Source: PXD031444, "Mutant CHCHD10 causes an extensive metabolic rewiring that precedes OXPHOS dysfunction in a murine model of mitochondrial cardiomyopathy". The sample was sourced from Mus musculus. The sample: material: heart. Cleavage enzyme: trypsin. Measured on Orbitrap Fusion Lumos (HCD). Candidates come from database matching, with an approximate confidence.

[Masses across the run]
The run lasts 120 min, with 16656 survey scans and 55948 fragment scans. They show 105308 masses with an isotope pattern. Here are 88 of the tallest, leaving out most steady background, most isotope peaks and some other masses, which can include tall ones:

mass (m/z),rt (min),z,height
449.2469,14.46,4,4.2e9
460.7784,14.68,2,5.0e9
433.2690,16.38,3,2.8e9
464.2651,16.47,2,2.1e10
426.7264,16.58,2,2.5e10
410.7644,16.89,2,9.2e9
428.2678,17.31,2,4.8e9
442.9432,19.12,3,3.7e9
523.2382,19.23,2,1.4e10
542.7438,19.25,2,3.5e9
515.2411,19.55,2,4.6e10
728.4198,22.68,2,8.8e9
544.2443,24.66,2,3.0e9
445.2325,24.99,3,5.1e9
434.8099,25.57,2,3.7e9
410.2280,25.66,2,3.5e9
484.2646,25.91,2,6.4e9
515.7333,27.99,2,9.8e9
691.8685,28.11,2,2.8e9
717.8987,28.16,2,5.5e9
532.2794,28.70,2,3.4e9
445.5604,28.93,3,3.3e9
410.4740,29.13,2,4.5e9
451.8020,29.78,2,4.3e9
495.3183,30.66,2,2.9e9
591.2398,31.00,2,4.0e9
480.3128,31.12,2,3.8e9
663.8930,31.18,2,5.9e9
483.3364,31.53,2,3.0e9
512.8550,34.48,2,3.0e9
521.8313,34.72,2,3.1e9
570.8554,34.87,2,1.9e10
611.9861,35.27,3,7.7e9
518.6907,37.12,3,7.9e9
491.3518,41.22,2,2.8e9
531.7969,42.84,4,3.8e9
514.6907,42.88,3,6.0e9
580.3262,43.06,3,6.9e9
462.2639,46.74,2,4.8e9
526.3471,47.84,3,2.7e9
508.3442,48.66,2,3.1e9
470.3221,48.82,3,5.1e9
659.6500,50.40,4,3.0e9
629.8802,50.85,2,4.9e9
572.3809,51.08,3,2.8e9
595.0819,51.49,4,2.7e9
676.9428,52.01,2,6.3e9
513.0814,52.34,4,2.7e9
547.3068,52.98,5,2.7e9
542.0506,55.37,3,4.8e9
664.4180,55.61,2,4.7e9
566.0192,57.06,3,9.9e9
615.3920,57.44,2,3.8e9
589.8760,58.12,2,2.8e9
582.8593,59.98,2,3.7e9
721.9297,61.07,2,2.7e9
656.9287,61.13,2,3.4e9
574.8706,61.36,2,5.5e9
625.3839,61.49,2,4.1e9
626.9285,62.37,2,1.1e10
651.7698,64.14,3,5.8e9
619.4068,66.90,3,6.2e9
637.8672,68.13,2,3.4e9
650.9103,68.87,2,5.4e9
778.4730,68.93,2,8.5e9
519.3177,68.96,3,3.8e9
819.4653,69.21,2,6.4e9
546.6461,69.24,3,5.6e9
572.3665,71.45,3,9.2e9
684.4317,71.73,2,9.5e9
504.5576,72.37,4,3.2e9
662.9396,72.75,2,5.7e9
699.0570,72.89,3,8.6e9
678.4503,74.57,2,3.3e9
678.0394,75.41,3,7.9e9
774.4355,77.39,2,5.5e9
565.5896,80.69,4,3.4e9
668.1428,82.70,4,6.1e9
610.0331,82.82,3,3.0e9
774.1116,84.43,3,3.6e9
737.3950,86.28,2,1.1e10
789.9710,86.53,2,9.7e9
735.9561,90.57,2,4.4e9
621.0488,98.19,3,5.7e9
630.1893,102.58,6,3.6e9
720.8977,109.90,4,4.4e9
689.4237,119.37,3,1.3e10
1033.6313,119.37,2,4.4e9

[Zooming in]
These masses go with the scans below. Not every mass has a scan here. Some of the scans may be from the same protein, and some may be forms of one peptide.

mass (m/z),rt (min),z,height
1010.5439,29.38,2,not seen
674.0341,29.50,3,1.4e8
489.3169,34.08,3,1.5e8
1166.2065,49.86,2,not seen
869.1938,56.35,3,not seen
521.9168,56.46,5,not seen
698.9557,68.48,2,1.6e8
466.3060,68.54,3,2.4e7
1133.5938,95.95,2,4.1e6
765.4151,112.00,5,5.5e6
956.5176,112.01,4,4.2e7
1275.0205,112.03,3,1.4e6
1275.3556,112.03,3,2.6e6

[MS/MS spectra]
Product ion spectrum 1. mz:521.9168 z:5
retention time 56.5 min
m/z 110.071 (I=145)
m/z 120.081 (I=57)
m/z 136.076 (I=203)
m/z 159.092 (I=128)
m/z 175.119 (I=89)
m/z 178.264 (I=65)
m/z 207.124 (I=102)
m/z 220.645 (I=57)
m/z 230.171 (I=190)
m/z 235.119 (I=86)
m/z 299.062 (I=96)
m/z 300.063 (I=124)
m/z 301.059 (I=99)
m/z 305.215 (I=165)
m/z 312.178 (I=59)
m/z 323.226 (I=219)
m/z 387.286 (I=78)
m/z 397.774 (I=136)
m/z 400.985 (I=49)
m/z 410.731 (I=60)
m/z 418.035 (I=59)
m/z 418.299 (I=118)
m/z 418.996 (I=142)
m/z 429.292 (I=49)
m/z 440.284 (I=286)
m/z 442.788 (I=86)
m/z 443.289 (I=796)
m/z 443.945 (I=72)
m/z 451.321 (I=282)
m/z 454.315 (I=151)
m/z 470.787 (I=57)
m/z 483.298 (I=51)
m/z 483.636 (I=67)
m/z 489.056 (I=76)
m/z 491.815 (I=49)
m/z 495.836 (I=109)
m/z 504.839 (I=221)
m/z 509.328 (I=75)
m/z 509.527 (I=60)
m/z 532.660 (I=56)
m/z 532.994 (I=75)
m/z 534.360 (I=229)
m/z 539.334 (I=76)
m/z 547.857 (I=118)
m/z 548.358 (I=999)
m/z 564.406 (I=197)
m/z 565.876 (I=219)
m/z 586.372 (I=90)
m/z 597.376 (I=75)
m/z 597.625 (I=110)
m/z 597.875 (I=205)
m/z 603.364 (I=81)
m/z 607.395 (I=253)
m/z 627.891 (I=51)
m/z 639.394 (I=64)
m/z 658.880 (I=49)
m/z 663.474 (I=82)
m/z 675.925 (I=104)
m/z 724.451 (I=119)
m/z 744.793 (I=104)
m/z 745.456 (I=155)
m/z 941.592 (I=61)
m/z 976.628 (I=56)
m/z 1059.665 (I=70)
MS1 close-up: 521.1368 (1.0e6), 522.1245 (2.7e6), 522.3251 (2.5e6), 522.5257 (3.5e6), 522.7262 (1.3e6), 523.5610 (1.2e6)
Top candidate: [+304.2071]-GK[+304.2071]LTYTQQLEDLK[+304.2071]R
Confidence: 99%
Competing matches: none close
Source protein: Myosin-7 (Myh7, Q91Z83)
Fragment ions:
immonium Y: 136.076
y1: 175.119
cleaved tag: 305.215
b2++: 397.774
b3++: 454.315
b4-H2O++: 495.836
b4++: 504.839
y6++: 539.334
b5++: 586.372
y7++: 603.364
b6-H2O++: 627.891
y8-NH3++: 658.880

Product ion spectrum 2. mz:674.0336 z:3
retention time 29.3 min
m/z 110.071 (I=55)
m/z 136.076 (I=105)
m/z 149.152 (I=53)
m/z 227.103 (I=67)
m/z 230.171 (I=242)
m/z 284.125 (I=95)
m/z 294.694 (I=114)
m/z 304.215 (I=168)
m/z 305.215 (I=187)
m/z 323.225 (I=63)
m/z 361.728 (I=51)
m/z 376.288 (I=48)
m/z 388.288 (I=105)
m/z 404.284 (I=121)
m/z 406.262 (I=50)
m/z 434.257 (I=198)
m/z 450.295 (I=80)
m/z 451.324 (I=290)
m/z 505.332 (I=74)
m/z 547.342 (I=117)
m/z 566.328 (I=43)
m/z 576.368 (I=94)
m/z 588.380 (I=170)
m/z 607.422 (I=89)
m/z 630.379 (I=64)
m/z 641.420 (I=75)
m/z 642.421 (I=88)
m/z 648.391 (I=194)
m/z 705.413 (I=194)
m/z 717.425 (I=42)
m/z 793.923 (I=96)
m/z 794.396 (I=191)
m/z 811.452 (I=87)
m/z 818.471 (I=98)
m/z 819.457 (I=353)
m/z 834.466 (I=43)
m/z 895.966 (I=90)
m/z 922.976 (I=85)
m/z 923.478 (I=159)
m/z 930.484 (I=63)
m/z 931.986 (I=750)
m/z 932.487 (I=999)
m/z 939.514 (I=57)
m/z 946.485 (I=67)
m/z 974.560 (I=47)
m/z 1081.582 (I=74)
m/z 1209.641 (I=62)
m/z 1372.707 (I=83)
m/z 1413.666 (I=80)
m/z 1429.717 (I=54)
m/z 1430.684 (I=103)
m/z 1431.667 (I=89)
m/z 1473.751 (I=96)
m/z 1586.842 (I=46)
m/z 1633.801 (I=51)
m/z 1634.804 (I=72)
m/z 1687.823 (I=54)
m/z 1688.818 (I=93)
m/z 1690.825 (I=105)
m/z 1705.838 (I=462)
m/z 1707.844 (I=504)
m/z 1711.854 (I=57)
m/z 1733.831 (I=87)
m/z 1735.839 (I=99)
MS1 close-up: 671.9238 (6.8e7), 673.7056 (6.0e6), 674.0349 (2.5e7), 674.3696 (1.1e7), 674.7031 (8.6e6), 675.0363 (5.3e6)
Top candidate: [+304.2071]-ELTYQTEEDRK[+304.2071]
Confidence: 99%
Competing matches: none close
Source protein: Myosin-7 (Myh7, Q91Z83) (or a close relative)
Fragment ions:
immonium Y: 136.076
y2++: 304.215
cleaved tag: 305.215
y3++: 361.728
a1: 406.262
b1: 434.257
y1: 451.324
b2: 547.342
y2: 607.422
b3-H2O: 630.379
b3: 648.391
y10++: 793.923
b4: 811.452
y4-NH3: 834.466
b5: 939.514
y6: 1081.582
y7: 1209.641
y8: 1372.707
b9: 1413.666
y9: 1473.751
y10: 1586.842
Probable second peptide in the scan: [+304.2071]-VTAENPEGVTEHK[+304.2071], 3+, precursor 673.71. Ions: b2 505.332, b3 576.368, y2 588.380, b4 705.413, y3 717.425, y4 818.471, b5 819.457, y6 974.560

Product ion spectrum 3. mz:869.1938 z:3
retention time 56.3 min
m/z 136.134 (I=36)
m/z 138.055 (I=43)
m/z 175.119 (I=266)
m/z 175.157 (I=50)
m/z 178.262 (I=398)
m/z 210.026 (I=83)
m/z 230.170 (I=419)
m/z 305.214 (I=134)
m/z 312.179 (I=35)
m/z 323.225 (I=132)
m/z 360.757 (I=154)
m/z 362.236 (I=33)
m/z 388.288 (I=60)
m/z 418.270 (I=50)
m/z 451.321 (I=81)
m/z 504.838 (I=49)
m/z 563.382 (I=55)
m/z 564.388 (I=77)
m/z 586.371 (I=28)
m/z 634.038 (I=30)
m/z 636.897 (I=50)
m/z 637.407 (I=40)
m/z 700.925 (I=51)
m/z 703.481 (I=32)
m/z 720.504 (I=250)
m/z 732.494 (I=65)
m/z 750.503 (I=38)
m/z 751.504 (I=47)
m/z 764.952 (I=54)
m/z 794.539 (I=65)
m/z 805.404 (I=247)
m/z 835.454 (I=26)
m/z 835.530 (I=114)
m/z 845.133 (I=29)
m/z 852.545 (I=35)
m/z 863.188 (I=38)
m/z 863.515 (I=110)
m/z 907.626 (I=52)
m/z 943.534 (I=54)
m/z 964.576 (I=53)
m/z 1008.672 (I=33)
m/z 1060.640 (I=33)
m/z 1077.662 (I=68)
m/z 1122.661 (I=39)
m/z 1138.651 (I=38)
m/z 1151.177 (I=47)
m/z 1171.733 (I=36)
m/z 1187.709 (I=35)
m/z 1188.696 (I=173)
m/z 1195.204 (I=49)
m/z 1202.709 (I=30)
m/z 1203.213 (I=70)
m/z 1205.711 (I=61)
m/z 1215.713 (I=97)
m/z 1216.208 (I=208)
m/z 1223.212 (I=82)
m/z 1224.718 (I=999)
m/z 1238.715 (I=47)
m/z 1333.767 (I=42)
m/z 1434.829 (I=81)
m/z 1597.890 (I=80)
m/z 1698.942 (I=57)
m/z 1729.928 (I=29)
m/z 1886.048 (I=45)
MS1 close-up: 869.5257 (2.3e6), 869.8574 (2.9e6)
The same neutral mass as scan 1, in a different charge state and at about the same time. The peaks in common include that scan's b4++, b5++ and y1.
Top candidate: [+304.2071]-GK[+304.2071]LTYTQQLEDLK[+304.2071]R
Confidence: 90%
Competing matches: none close
Source protein: Myosin-7 (Myh7, Q91Z83)
Fragment ions:
y1: 175.119
cleaved tag: 305.214
y3++: 360.757
b1: 362.236
y4++: 418.270
b4++: 504.838
b5++: 586.371
b6++: 636.897
b7++: 700.925
y3-NH3: 703.481
y3: 720.504
b8++: 764.952
b2: 794.539
y4: 835.530
parent-H2O+++: 863.188
parent-NH3+++: 863.515
b3: 907.626
b11++: 943.534
y5: 964.576
b4: 1008.672
y6-NH3: 1060.640
y6: 1077.662
y13++: 1122.661
b5: 1171.733
y7-H2O: 1187.709
y7-NH3: 1188.696
y7: 1205.711
b13++: 1216.208
y8: 1333.767
y9: 1434.829
y10: 1597.890
y11: 1698.942
b11: 1886.048

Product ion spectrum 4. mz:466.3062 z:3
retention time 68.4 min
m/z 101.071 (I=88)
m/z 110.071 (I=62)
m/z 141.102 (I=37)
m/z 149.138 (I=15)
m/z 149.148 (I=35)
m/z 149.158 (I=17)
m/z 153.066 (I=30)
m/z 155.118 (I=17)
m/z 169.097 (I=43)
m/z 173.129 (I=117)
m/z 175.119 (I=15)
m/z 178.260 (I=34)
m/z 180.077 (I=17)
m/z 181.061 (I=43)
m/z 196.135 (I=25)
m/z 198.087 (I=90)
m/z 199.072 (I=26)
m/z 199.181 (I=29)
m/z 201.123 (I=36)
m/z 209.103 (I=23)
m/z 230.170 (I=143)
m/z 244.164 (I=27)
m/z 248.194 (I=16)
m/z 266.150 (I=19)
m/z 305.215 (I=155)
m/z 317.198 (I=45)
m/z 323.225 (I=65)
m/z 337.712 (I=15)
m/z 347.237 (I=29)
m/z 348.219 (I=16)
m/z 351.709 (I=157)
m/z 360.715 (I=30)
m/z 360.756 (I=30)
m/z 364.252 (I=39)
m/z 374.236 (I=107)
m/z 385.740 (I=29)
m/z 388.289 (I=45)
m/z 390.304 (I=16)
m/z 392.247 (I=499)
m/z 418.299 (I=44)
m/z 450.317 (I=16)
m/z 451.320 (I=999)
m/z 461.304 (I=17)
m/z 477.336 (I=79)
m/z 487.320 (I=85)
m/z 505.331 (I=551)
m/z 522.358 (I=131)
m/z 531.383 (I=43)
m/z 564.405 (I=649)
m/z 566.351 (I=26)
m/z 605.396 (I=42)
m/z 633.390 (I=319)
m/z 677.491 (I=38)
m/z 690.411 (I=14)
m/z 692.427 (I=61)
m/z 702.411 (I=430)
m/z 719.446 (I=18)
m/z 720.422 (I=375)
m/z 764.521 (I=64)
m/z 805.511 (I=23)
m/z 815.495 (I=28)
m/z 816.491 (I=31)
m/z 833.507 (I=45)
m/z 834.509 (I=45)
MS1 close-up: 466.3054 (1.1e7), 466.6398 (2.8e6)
Top candidate: [+304.2071]-SLQSLLK[+304.2071]
Confidence: 99%
Competing matches: none close
Source protein: Myosin-7 (Myh7, Q91Z83)
Fragment ions:
immonium Q: 101.071
internal-SL-CO: 173.129
internal-SL: 201.123
cleaved tag: 305.215
a1: 364.252
b1: 392.247
y1: 451.320
a2: 477.336
b2-H2O: 487.320
b2: 505.331
y2: 564.405
a3: 605.396
b3: 633.390
y3: 677.491
a4: 692.427
b4-H2O: 702.411
b4: 720.422
y4: 764.521
a5: 805.511
b5-H2O: 815.495
b5: 833.507
b5 iso1: 834.509

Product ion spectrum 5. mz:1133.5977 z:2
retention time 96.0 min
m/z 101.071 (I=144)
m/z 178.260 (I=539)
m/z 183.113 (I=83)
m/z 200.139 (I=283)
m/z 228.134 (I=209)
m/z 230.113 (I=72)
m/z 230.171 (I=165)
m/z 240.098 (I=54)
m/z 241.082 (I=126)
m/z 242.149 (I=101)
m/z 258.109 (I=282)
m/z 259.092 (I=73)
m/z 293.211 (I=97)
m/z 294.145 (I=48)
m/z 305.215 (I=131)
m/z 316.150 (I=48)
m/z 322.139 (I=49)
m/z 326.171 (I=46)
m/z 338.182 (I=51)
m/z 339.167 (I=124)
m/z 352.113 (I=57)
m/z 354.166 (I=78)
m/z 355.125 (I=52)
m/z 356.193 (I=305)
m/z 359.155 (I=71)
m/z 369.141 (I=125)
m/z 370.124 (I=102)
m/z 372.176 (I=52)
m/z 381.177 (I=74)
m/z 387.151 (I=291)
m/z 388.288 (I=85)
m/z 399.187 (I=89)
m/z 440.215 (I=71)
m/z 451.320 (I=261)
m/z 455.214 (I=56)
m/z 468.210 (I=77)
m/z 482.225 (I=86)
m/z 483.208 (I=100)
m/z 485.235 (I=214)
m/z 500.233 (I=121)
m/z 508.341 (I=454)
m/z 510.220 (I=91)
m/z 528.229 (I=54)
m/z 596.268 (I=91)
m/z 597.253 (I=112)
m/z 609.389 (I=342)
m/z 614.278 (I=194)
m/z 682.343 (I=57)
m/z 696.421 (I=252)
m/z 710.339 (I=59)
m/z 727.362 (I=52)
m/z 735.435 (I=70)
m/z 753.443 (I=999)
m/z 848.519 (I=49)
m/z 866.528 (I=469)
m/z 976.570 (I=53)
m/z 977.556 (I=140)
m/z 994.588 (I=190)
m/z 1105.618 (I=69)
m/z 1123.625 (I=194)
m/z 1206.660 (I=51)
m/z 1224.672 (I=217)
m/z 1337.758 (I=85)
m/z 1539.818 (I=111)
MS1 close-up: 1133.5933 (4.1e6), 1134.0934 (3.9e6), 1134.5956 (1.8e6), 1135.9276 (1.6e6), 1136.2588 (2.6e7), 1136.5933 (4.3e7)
Top candidate: NLQEEISDLTEQLGSTGK[+304.2071]
Confidence: 99%
Competing matches: none close
Source protein: Myosin-7 (Myh7, Q91Z83)
Fragment ions:
immonium Q: 101.071
a2: 200.139
b2: 228.134
internal-QE-CO: 230.113
internal-QE-H2O: 240.098
internal-EE-H2O: 241.082
internal-LQ: 242.149
internal-QE: 258.109
internal-EE: 259.092
cleaved tag: 305.215
internal-ISD: 316.150
b3-H2O: 338.182
b3-NH3: 339.167
internal-EEI-H2O: 354.166
b3: 356.193
internal-TEQ: 359.155
internal-QEE-H2O: 369.141
internal-EEI: 372.176
internal-QEE: 387.151
y1: 451.320
b4-NH3: 468.210
b4: 485.235
internal-LQEE: 500.233
y2: 508.341
b5-H2O: 596.268
b5-NH3: 597.253
y3: 609.389
b5: 614.278
y4: 696.421
b6-NH3: 710.339
b6: 727.362
y5-H2O: 735.435
y5: 753.443
y6-H2O: 848.519
y6: 866.528
y7-H2O: 976.570
y7-NH3: 977.556
y7: 994.588
y8-H2O: 1105.618
y8: 1123.625
y9-H2O: 1206.660
y9: 1224.672
y10: 1337.758
y12: 1539.818

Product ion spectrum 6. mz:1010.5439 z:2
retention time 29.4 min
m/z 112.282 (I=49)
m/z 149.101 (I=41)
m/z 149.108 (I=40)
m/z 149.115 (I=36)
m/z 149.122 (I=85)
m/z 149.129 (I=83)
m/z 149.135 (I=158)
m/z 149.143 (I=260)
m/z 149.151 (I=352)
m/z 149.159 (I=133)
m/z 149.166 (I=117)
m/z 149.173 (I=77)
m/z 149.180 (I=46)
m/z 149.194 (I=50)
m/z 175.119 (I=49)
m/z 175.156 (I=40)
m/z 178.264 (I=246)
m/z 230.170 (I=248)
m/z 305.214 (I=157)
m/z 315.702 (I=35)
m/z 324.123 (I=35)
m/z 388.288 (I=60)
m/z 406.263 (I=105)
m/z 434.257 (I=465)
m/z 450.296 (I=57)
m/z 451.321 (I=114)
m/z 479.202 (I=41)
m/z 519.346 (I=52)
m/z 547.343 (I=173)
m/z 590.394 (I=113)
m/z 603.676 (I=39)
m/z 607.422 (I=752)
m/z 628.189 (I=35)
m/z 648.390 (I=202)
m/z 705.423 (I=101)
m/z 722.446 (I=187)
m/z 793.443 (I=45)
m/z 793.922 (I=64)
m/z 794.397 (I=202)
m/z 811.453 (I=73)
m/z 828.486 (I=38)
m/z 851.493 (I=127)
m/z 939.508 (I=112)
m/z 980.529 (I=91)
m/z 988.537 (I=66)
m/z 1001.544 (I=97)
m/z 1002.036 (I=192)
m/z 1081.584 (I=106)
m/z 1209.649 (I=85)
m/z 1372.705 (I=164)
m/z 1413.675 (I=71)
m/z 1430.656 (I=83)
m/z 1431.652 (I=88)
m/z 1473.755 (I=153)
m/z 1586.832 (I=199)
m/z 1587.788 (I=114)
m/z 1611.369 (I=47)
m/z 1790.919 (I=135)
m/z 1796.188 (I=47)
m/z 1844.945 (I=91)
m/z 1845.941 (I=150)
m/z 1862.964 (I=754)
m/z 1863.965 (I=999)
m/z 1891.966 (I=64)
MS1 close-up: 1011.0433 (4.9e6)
Same neutral mass as scan 2, at another charge and at about the same time. Recurring here: that scan's y1, y2, y6, y7, y8, y9, y10 and y10++.
Top candidate: [+304.2071]-ELTYQTEEDRK[+304.2071]
Confidence: 99%
Competing matches: none close
Source protein: Myosin-7 (Myh7, Q91Z83) (or a close relative)
Fragment ions:
cleaved tag: 305.214
a1: 406.263
b1: 434.257
y1: 451.321
a2: 519.346
b2: 547.343
y2-NH3: 590.394
y2: 607.422
b3: 648.390
y3-NH3: 705.423
y3: 722.446
b4-H2O: 793.443
y10++: 793.922
b4: 811.453
y4: 851.493
b5: 939.508
y5: 980.529
parent-H2O++: 1001.544
parent-NH3++: 1002.036
y6: 1081.584
y7: 1209.649
y8: 1372.705
b9: 1413.675
y9: 1473.755
y10: 1586.832

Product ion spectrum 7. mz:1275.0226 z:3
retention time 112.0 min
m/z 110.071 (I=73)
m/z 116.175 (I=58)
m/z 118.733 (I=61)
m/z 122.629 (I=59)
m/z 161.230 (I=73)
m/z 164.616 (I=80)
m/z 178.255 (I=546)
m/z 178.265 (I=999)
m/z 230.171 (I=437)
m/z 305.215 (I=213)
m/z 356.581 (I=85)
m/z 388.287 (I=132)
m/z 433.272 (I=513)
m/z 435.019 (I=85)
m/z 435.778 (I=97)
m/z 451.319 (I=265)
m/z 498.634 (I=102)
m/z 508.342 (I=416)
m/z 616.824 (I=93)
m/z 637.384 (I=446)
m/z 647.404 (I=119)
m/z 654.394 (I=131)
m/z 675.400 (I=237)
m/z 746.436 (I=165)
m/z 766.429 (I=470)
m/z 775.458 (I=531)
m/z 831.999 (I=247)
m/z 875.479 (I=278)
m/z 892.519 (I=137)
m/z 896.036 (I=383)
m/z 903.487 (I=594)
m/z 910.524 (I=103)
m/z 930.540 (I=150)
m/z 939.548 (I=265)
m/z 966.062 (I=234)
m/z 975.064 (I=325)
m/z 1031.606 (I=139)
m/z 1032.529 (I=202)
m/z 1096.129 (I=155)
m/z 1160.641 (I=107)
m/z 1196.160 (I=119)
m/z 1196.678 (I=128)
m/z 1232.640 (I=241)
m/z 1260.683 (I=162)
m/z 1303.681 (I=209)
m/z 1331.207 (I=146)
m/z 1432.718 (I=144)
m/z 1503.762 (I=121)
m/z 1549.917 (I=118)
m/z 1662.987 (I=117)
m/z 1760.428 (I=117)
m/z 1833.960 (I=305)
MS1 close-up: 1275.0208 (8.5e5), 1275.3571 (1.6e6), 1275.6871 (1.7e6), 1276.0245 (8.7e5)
Top candidate: [+304.2071]-QLEAEK[+304.2071]LELQSALEEAEASLEHEEGK[+304.2071]
Confidence: 99%
Competing matches: none close
Source protein: Myosin-7 (Myh7, Q91Z83)
Fragment ions:
immonium H: 110.071
cleaved tag: 305.215
b1: 433.272
y1: 451.319
y2: 508.342
y8++: 616.824
y3: 637.384
a3: 647.404
b6++: 654.394
b3: 675.400
b4: 746.436
y4: 766.429
b8++: 775.458
b9++: 831.999
b5: 875.479
b10++: 896.036
y5: 903.487
b11-H2O++: 930.540
b11++: 939.548
b12-H2O++: 966.062
b12++: 975.064
b13++: 1031.606
y6: 1032.529
b14++: 1096.129
b15++: 1160.641
b16++: 1196.160
y8: 1232.640
b17++: 1260.683
y9: 1303.681
b19-NH3++: 1331.207
y10: 1432.718
y11: 1503.762
b8: 1549.917
b9: 1662.987

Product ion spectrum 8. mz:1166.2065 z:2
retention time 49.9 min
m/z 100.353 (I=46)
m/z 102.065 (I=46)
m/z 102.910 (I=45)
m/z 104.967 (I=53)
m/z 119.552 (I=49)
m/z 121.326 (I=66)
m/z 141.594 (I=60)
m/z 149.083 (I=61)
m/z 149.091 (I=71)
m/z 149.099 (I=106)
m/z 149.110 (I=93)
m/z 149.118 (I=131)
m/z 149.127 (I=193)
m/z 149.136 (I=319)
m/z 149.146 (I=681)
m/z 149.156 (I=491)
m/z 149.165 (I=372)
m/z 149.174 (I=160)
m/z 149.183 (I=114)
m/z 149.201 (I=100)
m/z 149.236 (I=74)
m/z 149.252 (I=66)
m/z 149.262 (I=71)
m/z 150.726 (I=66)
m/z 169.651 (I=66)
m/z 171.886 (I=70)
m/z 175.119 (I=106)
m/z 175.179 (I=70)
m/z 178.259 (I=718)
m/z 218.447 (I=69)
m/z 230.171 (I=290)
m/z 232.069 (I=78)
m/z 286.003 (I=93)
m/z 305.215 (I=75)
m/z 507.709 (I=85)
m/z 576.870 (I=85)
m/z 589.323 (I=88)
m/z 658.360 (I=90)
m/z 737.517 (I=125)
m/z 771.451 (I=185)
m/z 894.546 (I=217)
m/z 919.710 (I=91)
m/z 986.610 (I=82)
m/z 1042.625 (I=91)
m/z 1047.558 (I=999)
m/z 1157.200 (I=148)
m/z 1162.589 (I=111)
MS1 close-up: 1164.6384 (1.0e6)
Top candidate: [+304.2071]-K[+304.2071]K[+304.2071]DFELNALNAR
Confidence: 99%
Competing matches: none close
Source protein: Myosin-7 (Myh7, Q91Z83)
Fragment ions:
y1: 175.119
cleaved tag: 305.215
y6: 658.360
b1: 737.517
y7: 771.451
b7++: 894.546
b9++: 986.610
y9: 1047.558
parent-H2O++: 1157.200
y10: 1162.589

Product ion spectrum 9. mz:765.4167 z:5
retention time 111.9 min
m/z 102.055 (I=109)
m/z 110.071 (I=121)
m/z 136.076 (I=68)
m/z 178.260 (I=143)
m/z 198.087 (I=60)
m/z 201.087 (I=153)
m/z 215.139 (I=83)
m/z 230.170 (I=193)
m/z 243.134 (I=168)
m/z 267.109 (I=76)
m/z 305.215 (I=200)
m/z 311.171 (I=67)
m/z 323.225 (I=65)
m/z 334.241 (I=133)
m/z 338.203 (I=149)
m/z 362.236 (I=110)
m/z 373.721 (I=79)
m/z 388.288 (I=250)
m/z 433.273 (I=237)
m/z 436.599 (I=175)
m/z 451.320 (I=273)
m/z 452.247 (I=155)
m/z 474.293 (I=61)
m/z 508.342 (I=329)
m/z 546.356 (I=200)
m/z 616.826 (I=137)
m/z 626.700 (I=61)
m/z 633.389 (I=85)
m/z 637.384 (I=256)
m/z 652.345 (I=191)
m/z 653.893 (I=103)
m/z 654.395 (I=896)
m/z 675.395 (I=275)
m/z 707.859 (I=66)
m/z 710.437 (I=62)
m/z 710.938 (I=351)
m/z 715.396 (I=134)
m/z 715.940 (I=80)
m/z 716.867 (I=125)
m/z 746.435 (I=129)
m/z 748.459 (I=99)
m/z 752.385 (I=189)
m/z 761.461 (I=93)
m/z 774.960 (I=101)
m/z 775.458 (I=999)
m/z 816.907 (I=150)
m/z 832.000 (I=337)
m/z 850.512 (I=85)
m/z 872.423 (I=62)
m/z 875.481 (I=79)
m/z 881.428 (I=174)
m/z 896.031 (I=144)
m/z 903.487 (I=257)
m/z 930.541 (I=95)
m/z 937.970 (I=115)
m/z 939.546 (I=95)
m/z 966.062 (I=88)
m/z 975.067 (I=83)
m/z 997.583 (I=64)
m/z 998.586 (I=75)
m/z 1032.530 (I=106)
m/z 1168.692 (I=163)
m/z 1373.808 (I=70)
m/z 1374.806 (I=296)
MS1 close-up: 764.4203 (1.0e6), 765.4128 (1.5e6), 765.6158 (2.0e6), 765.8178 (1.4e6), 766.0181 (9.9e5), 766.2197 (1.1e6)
The same neutral mass as scan 7, at another charge and at about the same time. The peaks in common include that scan's b11++, b12++, y1, y2, y3, y5, y6 and y8++.
Top candidate: [+304.2071]-QLEAEK[+304.2071]LELQSALEEAEASLEHEEGK[+304.2071]
Confidence: 99%
Competing matches: none close
Source protein: Myosin-7 (Myh7, Q91Z83)
Fragment ions:
immonium E: 102.055
immonium H: 110.071
internal-EA: 201.087
internal-LE-CO: 215.139
internal-LE: 243.134
internal-EH: 267.109
cleaved tag: 305.215
b1: 433.273
y1: 451.320
y5++: 452.247
y2: 508.342
b2: 546.356
y8++: 616.826
internal-AEK[+304.2071]: 633.389
y3: 637.384
y9++: 652.345
b6++: 654.395
b3: 675.395
y10-H2O++: 707.859
b7++: 710.938
y10++: 716.867
b4: 746.435
y11++: 752.385
b8++: 775.458
y12++: 816.907
b9++: 832.000
y13-H2O++: 872.423
b5: 875.481
y13++: 881.428
b10++: 896.031
y5: 903.487
b11-H2O++: 930.541
y14++: 937.970
b11++: 939.546
b12-H2O++: 966.062
b12++: 975.067
y6: 1032.530

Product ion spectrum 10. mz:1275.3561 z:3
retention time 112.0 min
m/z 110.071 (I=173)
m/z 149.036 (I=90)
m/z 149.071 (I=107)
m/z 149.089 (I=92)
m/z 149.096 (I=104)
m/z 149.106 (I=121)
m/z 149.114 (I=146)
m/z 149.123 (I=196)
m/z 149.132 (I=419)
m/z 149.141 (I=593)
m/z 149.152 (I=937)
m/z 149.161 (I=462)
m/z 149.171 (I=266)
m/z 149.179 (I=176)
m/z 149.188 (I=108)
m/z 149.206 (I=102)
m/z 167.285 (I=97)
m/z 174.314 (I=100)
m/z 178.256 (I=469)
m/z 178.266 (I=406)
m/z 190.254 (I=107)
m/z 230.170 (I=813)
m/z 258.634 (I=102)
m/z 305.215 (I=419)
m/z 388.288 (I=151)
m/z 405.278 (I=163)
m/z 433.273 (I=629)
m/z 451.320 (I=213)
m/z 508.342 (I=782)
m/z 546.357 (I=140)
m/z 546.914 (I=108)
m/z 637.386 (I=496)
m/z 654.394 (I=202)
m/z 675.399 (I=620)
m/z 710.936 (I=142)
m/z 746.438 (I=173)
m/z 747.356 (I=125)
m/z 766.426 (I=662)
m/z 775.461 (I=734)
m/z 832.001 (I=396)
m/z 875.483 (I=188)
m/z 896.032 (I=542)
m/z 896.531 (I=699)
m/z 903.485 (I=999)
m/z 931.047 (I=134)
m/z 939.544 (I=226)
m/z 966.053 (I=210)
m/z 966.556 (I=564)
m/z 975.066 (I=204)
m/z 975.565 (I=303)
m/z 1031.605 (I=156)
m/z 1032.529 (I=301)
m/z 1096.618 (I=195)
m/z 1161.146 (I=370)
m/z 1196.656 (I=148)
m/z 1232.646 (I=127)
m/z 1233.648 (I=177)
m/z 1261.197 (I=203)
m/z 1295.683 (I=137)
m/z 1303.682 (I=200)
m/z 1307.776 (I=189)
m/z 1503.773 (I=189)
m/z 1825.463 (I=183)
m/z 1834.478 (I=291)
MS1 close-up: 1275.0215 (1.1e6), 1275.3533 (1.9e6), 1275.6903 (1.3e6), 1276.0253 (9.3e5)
Top candidate: [+304.2071]-QLEAEK[+304.2071]LELQSALEEAEASLEHEEGK[+304.2071] picked at isotope +1
Confidence: 99%
Competing matches: none close
Source protein: Myosin-7 (Myh7, Q91Z83)
Fragment ions:
immonium H: 110.071
cleaved tag: 305.215
a1: 405.278
b1: 433.273
y1: 451.320
y2: 508.342
b2: 546.357
y3: 637.386
b6++: 654.394
b3: 675.399
b7++: 710.936
b4: 746.438
y4: 766.426
b8++: 775.461
b9++: 832.001
b5: 875.483
b10++: 896.032
b10++ iso1: 896.531
y5: 903.485
b11++: 939.544
b12-H2O++: 966.053
b12-NH3++: 966.556
b12++: 975.066
b12++ iso1: 975.565
b13++: 1031.605
y6: 1032.529
y8: 1232.646
y8 iso1: 1233.648
y9: 1303.682
b6: 1307.776
y11: 1503.773

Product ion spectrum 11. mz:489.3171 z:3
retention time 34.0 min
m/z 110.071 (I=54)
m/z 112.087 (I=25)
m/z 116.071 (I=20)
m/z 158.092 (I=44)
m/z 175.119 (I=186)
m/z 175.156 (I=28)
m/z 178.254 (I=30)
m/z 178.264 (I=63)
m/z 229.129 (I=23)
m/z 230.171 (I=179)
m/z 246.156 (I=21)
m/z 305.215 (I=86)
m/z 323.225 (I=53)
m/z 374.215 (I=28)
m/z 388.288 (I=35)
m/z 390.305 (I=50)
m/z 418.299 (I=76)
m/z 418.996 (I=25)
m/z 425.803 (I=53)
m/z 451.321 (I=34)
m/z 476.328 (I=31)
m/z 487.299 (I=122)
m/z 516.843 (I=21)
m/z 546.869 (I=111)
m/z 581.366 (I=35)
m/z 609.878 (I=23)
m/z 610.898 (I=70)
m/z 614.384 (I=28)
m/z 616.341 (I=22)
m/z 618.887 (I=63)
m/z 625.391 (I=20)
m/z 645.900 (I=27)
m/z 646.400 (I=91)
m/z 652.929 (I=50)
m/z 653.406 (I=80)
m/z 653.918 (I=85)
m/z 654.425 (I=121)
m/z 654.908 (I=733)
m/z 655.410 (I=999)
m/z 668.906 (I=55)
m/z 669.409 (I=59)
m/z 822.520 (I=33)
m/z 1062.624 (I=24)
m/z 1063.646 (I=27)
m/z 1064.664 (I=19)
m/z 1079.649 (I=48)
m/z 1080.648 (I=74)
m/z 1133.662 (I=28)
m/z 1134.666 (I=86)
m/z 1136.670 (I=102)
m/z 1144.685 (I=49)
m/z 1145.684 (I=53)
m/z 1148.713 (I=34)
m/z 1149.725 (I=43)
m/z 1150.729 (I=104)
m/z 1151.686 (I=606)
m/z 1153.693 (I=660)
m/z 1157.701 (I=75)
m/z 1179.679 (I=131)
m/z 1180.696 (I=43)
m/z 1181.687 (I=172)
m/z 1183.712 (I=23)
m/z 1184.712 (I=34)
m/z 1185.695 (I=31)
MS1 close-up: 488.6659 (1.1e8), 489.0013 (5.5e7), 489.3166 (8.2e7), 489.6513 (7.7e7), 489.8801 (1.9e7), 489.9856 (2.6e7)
Top candidate: [+304.2071]-IK[+304.2071]ELQAR
Confidence: 45%
Competing matches: [+304.2071]-LK[+304.2071]ELQAR - 45%
The sequence fits with Ile and with Leu.
Source protein: Myosin-7 (Myh7, Q91Z83) (or a close relative)
Fragment ions, taking the likeliest candidate:
immonium R-NH3: 112.087
y1-NH3: 158.092
y1: 175.119
y2-NH3: 229.129
y2: 246.156
cleaved tag: 305.215
y3: 374.215
a1: 390.305
b1: 418.299
b2++: 425.803
y4: 487.299
b4++: 546.869
b5++: 610.898
y5: 616.341

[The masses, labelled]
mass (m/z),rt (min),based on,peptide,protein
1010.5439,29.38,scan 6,[+304.2071]-ELTYQTEEDRK[+304.2071],Myh7 (or a close relative)
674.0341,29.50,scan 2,[+304.2071]-ELTYQTEEDRK[+304.2071],Myh7 (or a close relative)
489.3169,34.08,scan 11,[+304.2071]-IK[+304.2071]ELQAR (I or L uncertain),Myh7 (or a close relative)
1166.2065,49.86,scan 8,[+304.2071]-K[+304.2071]K[+304.2071]DFELNALNAR,Myh7
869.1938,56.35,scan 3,[+304.2071]-GK[+304.2071]LTYTQQLEDLK[+304.2071]R,Myh7
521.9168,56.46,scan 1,[+304.2071]-GK[+304.2071]LTYTQQLEDLK[+304.2071]R,Myh7
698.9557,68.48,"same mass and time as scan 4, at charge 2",[+304.2071]-SLQSLLK[+304.2071],Myh7
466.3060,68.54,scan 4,[+304.2071]-SLQSLLK[+304.2071],Myh7
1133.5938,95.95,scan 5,NLQEEISDLTEQLGSTGK[+304.2071],Myh7
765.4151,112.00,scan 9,[+304.2071]-QLEAEK[+304.2071]LELQSALEEAEASLEHEEGK[+304.2071],Myh7
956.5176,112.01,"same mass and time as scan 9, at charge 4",[+304.2071]-QLEAEK[+304.2071]LELQSALEEAEASLEHEEGK[+304.2071],Myh7
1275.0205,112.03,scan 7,[+304.2071]-QLEAEK[+304.2071]LELQSALEEAEASLEHEEGK[+304.2071],Myh7
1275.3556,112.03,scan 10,[+304.2071]-QLEAEK[+304.2071]LELQSALEEAEASLEHEEGK[+304.2071] picked at isotope +1,Myh7

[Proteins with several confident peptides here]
- Scans 1, 2, 3, 4, 5, 6, 7, 8, 9, 10 and 11: 7 peptides of Myosin-7 (Myh7, Q91Z83). These scans cover residues 1082-1093, 1108-1114, 1304-1317, 1504-1521, 1532-1557, 1645-1651 and 1849-1859 of its 1935 residues. 2 of the peptides could also come from a close relative.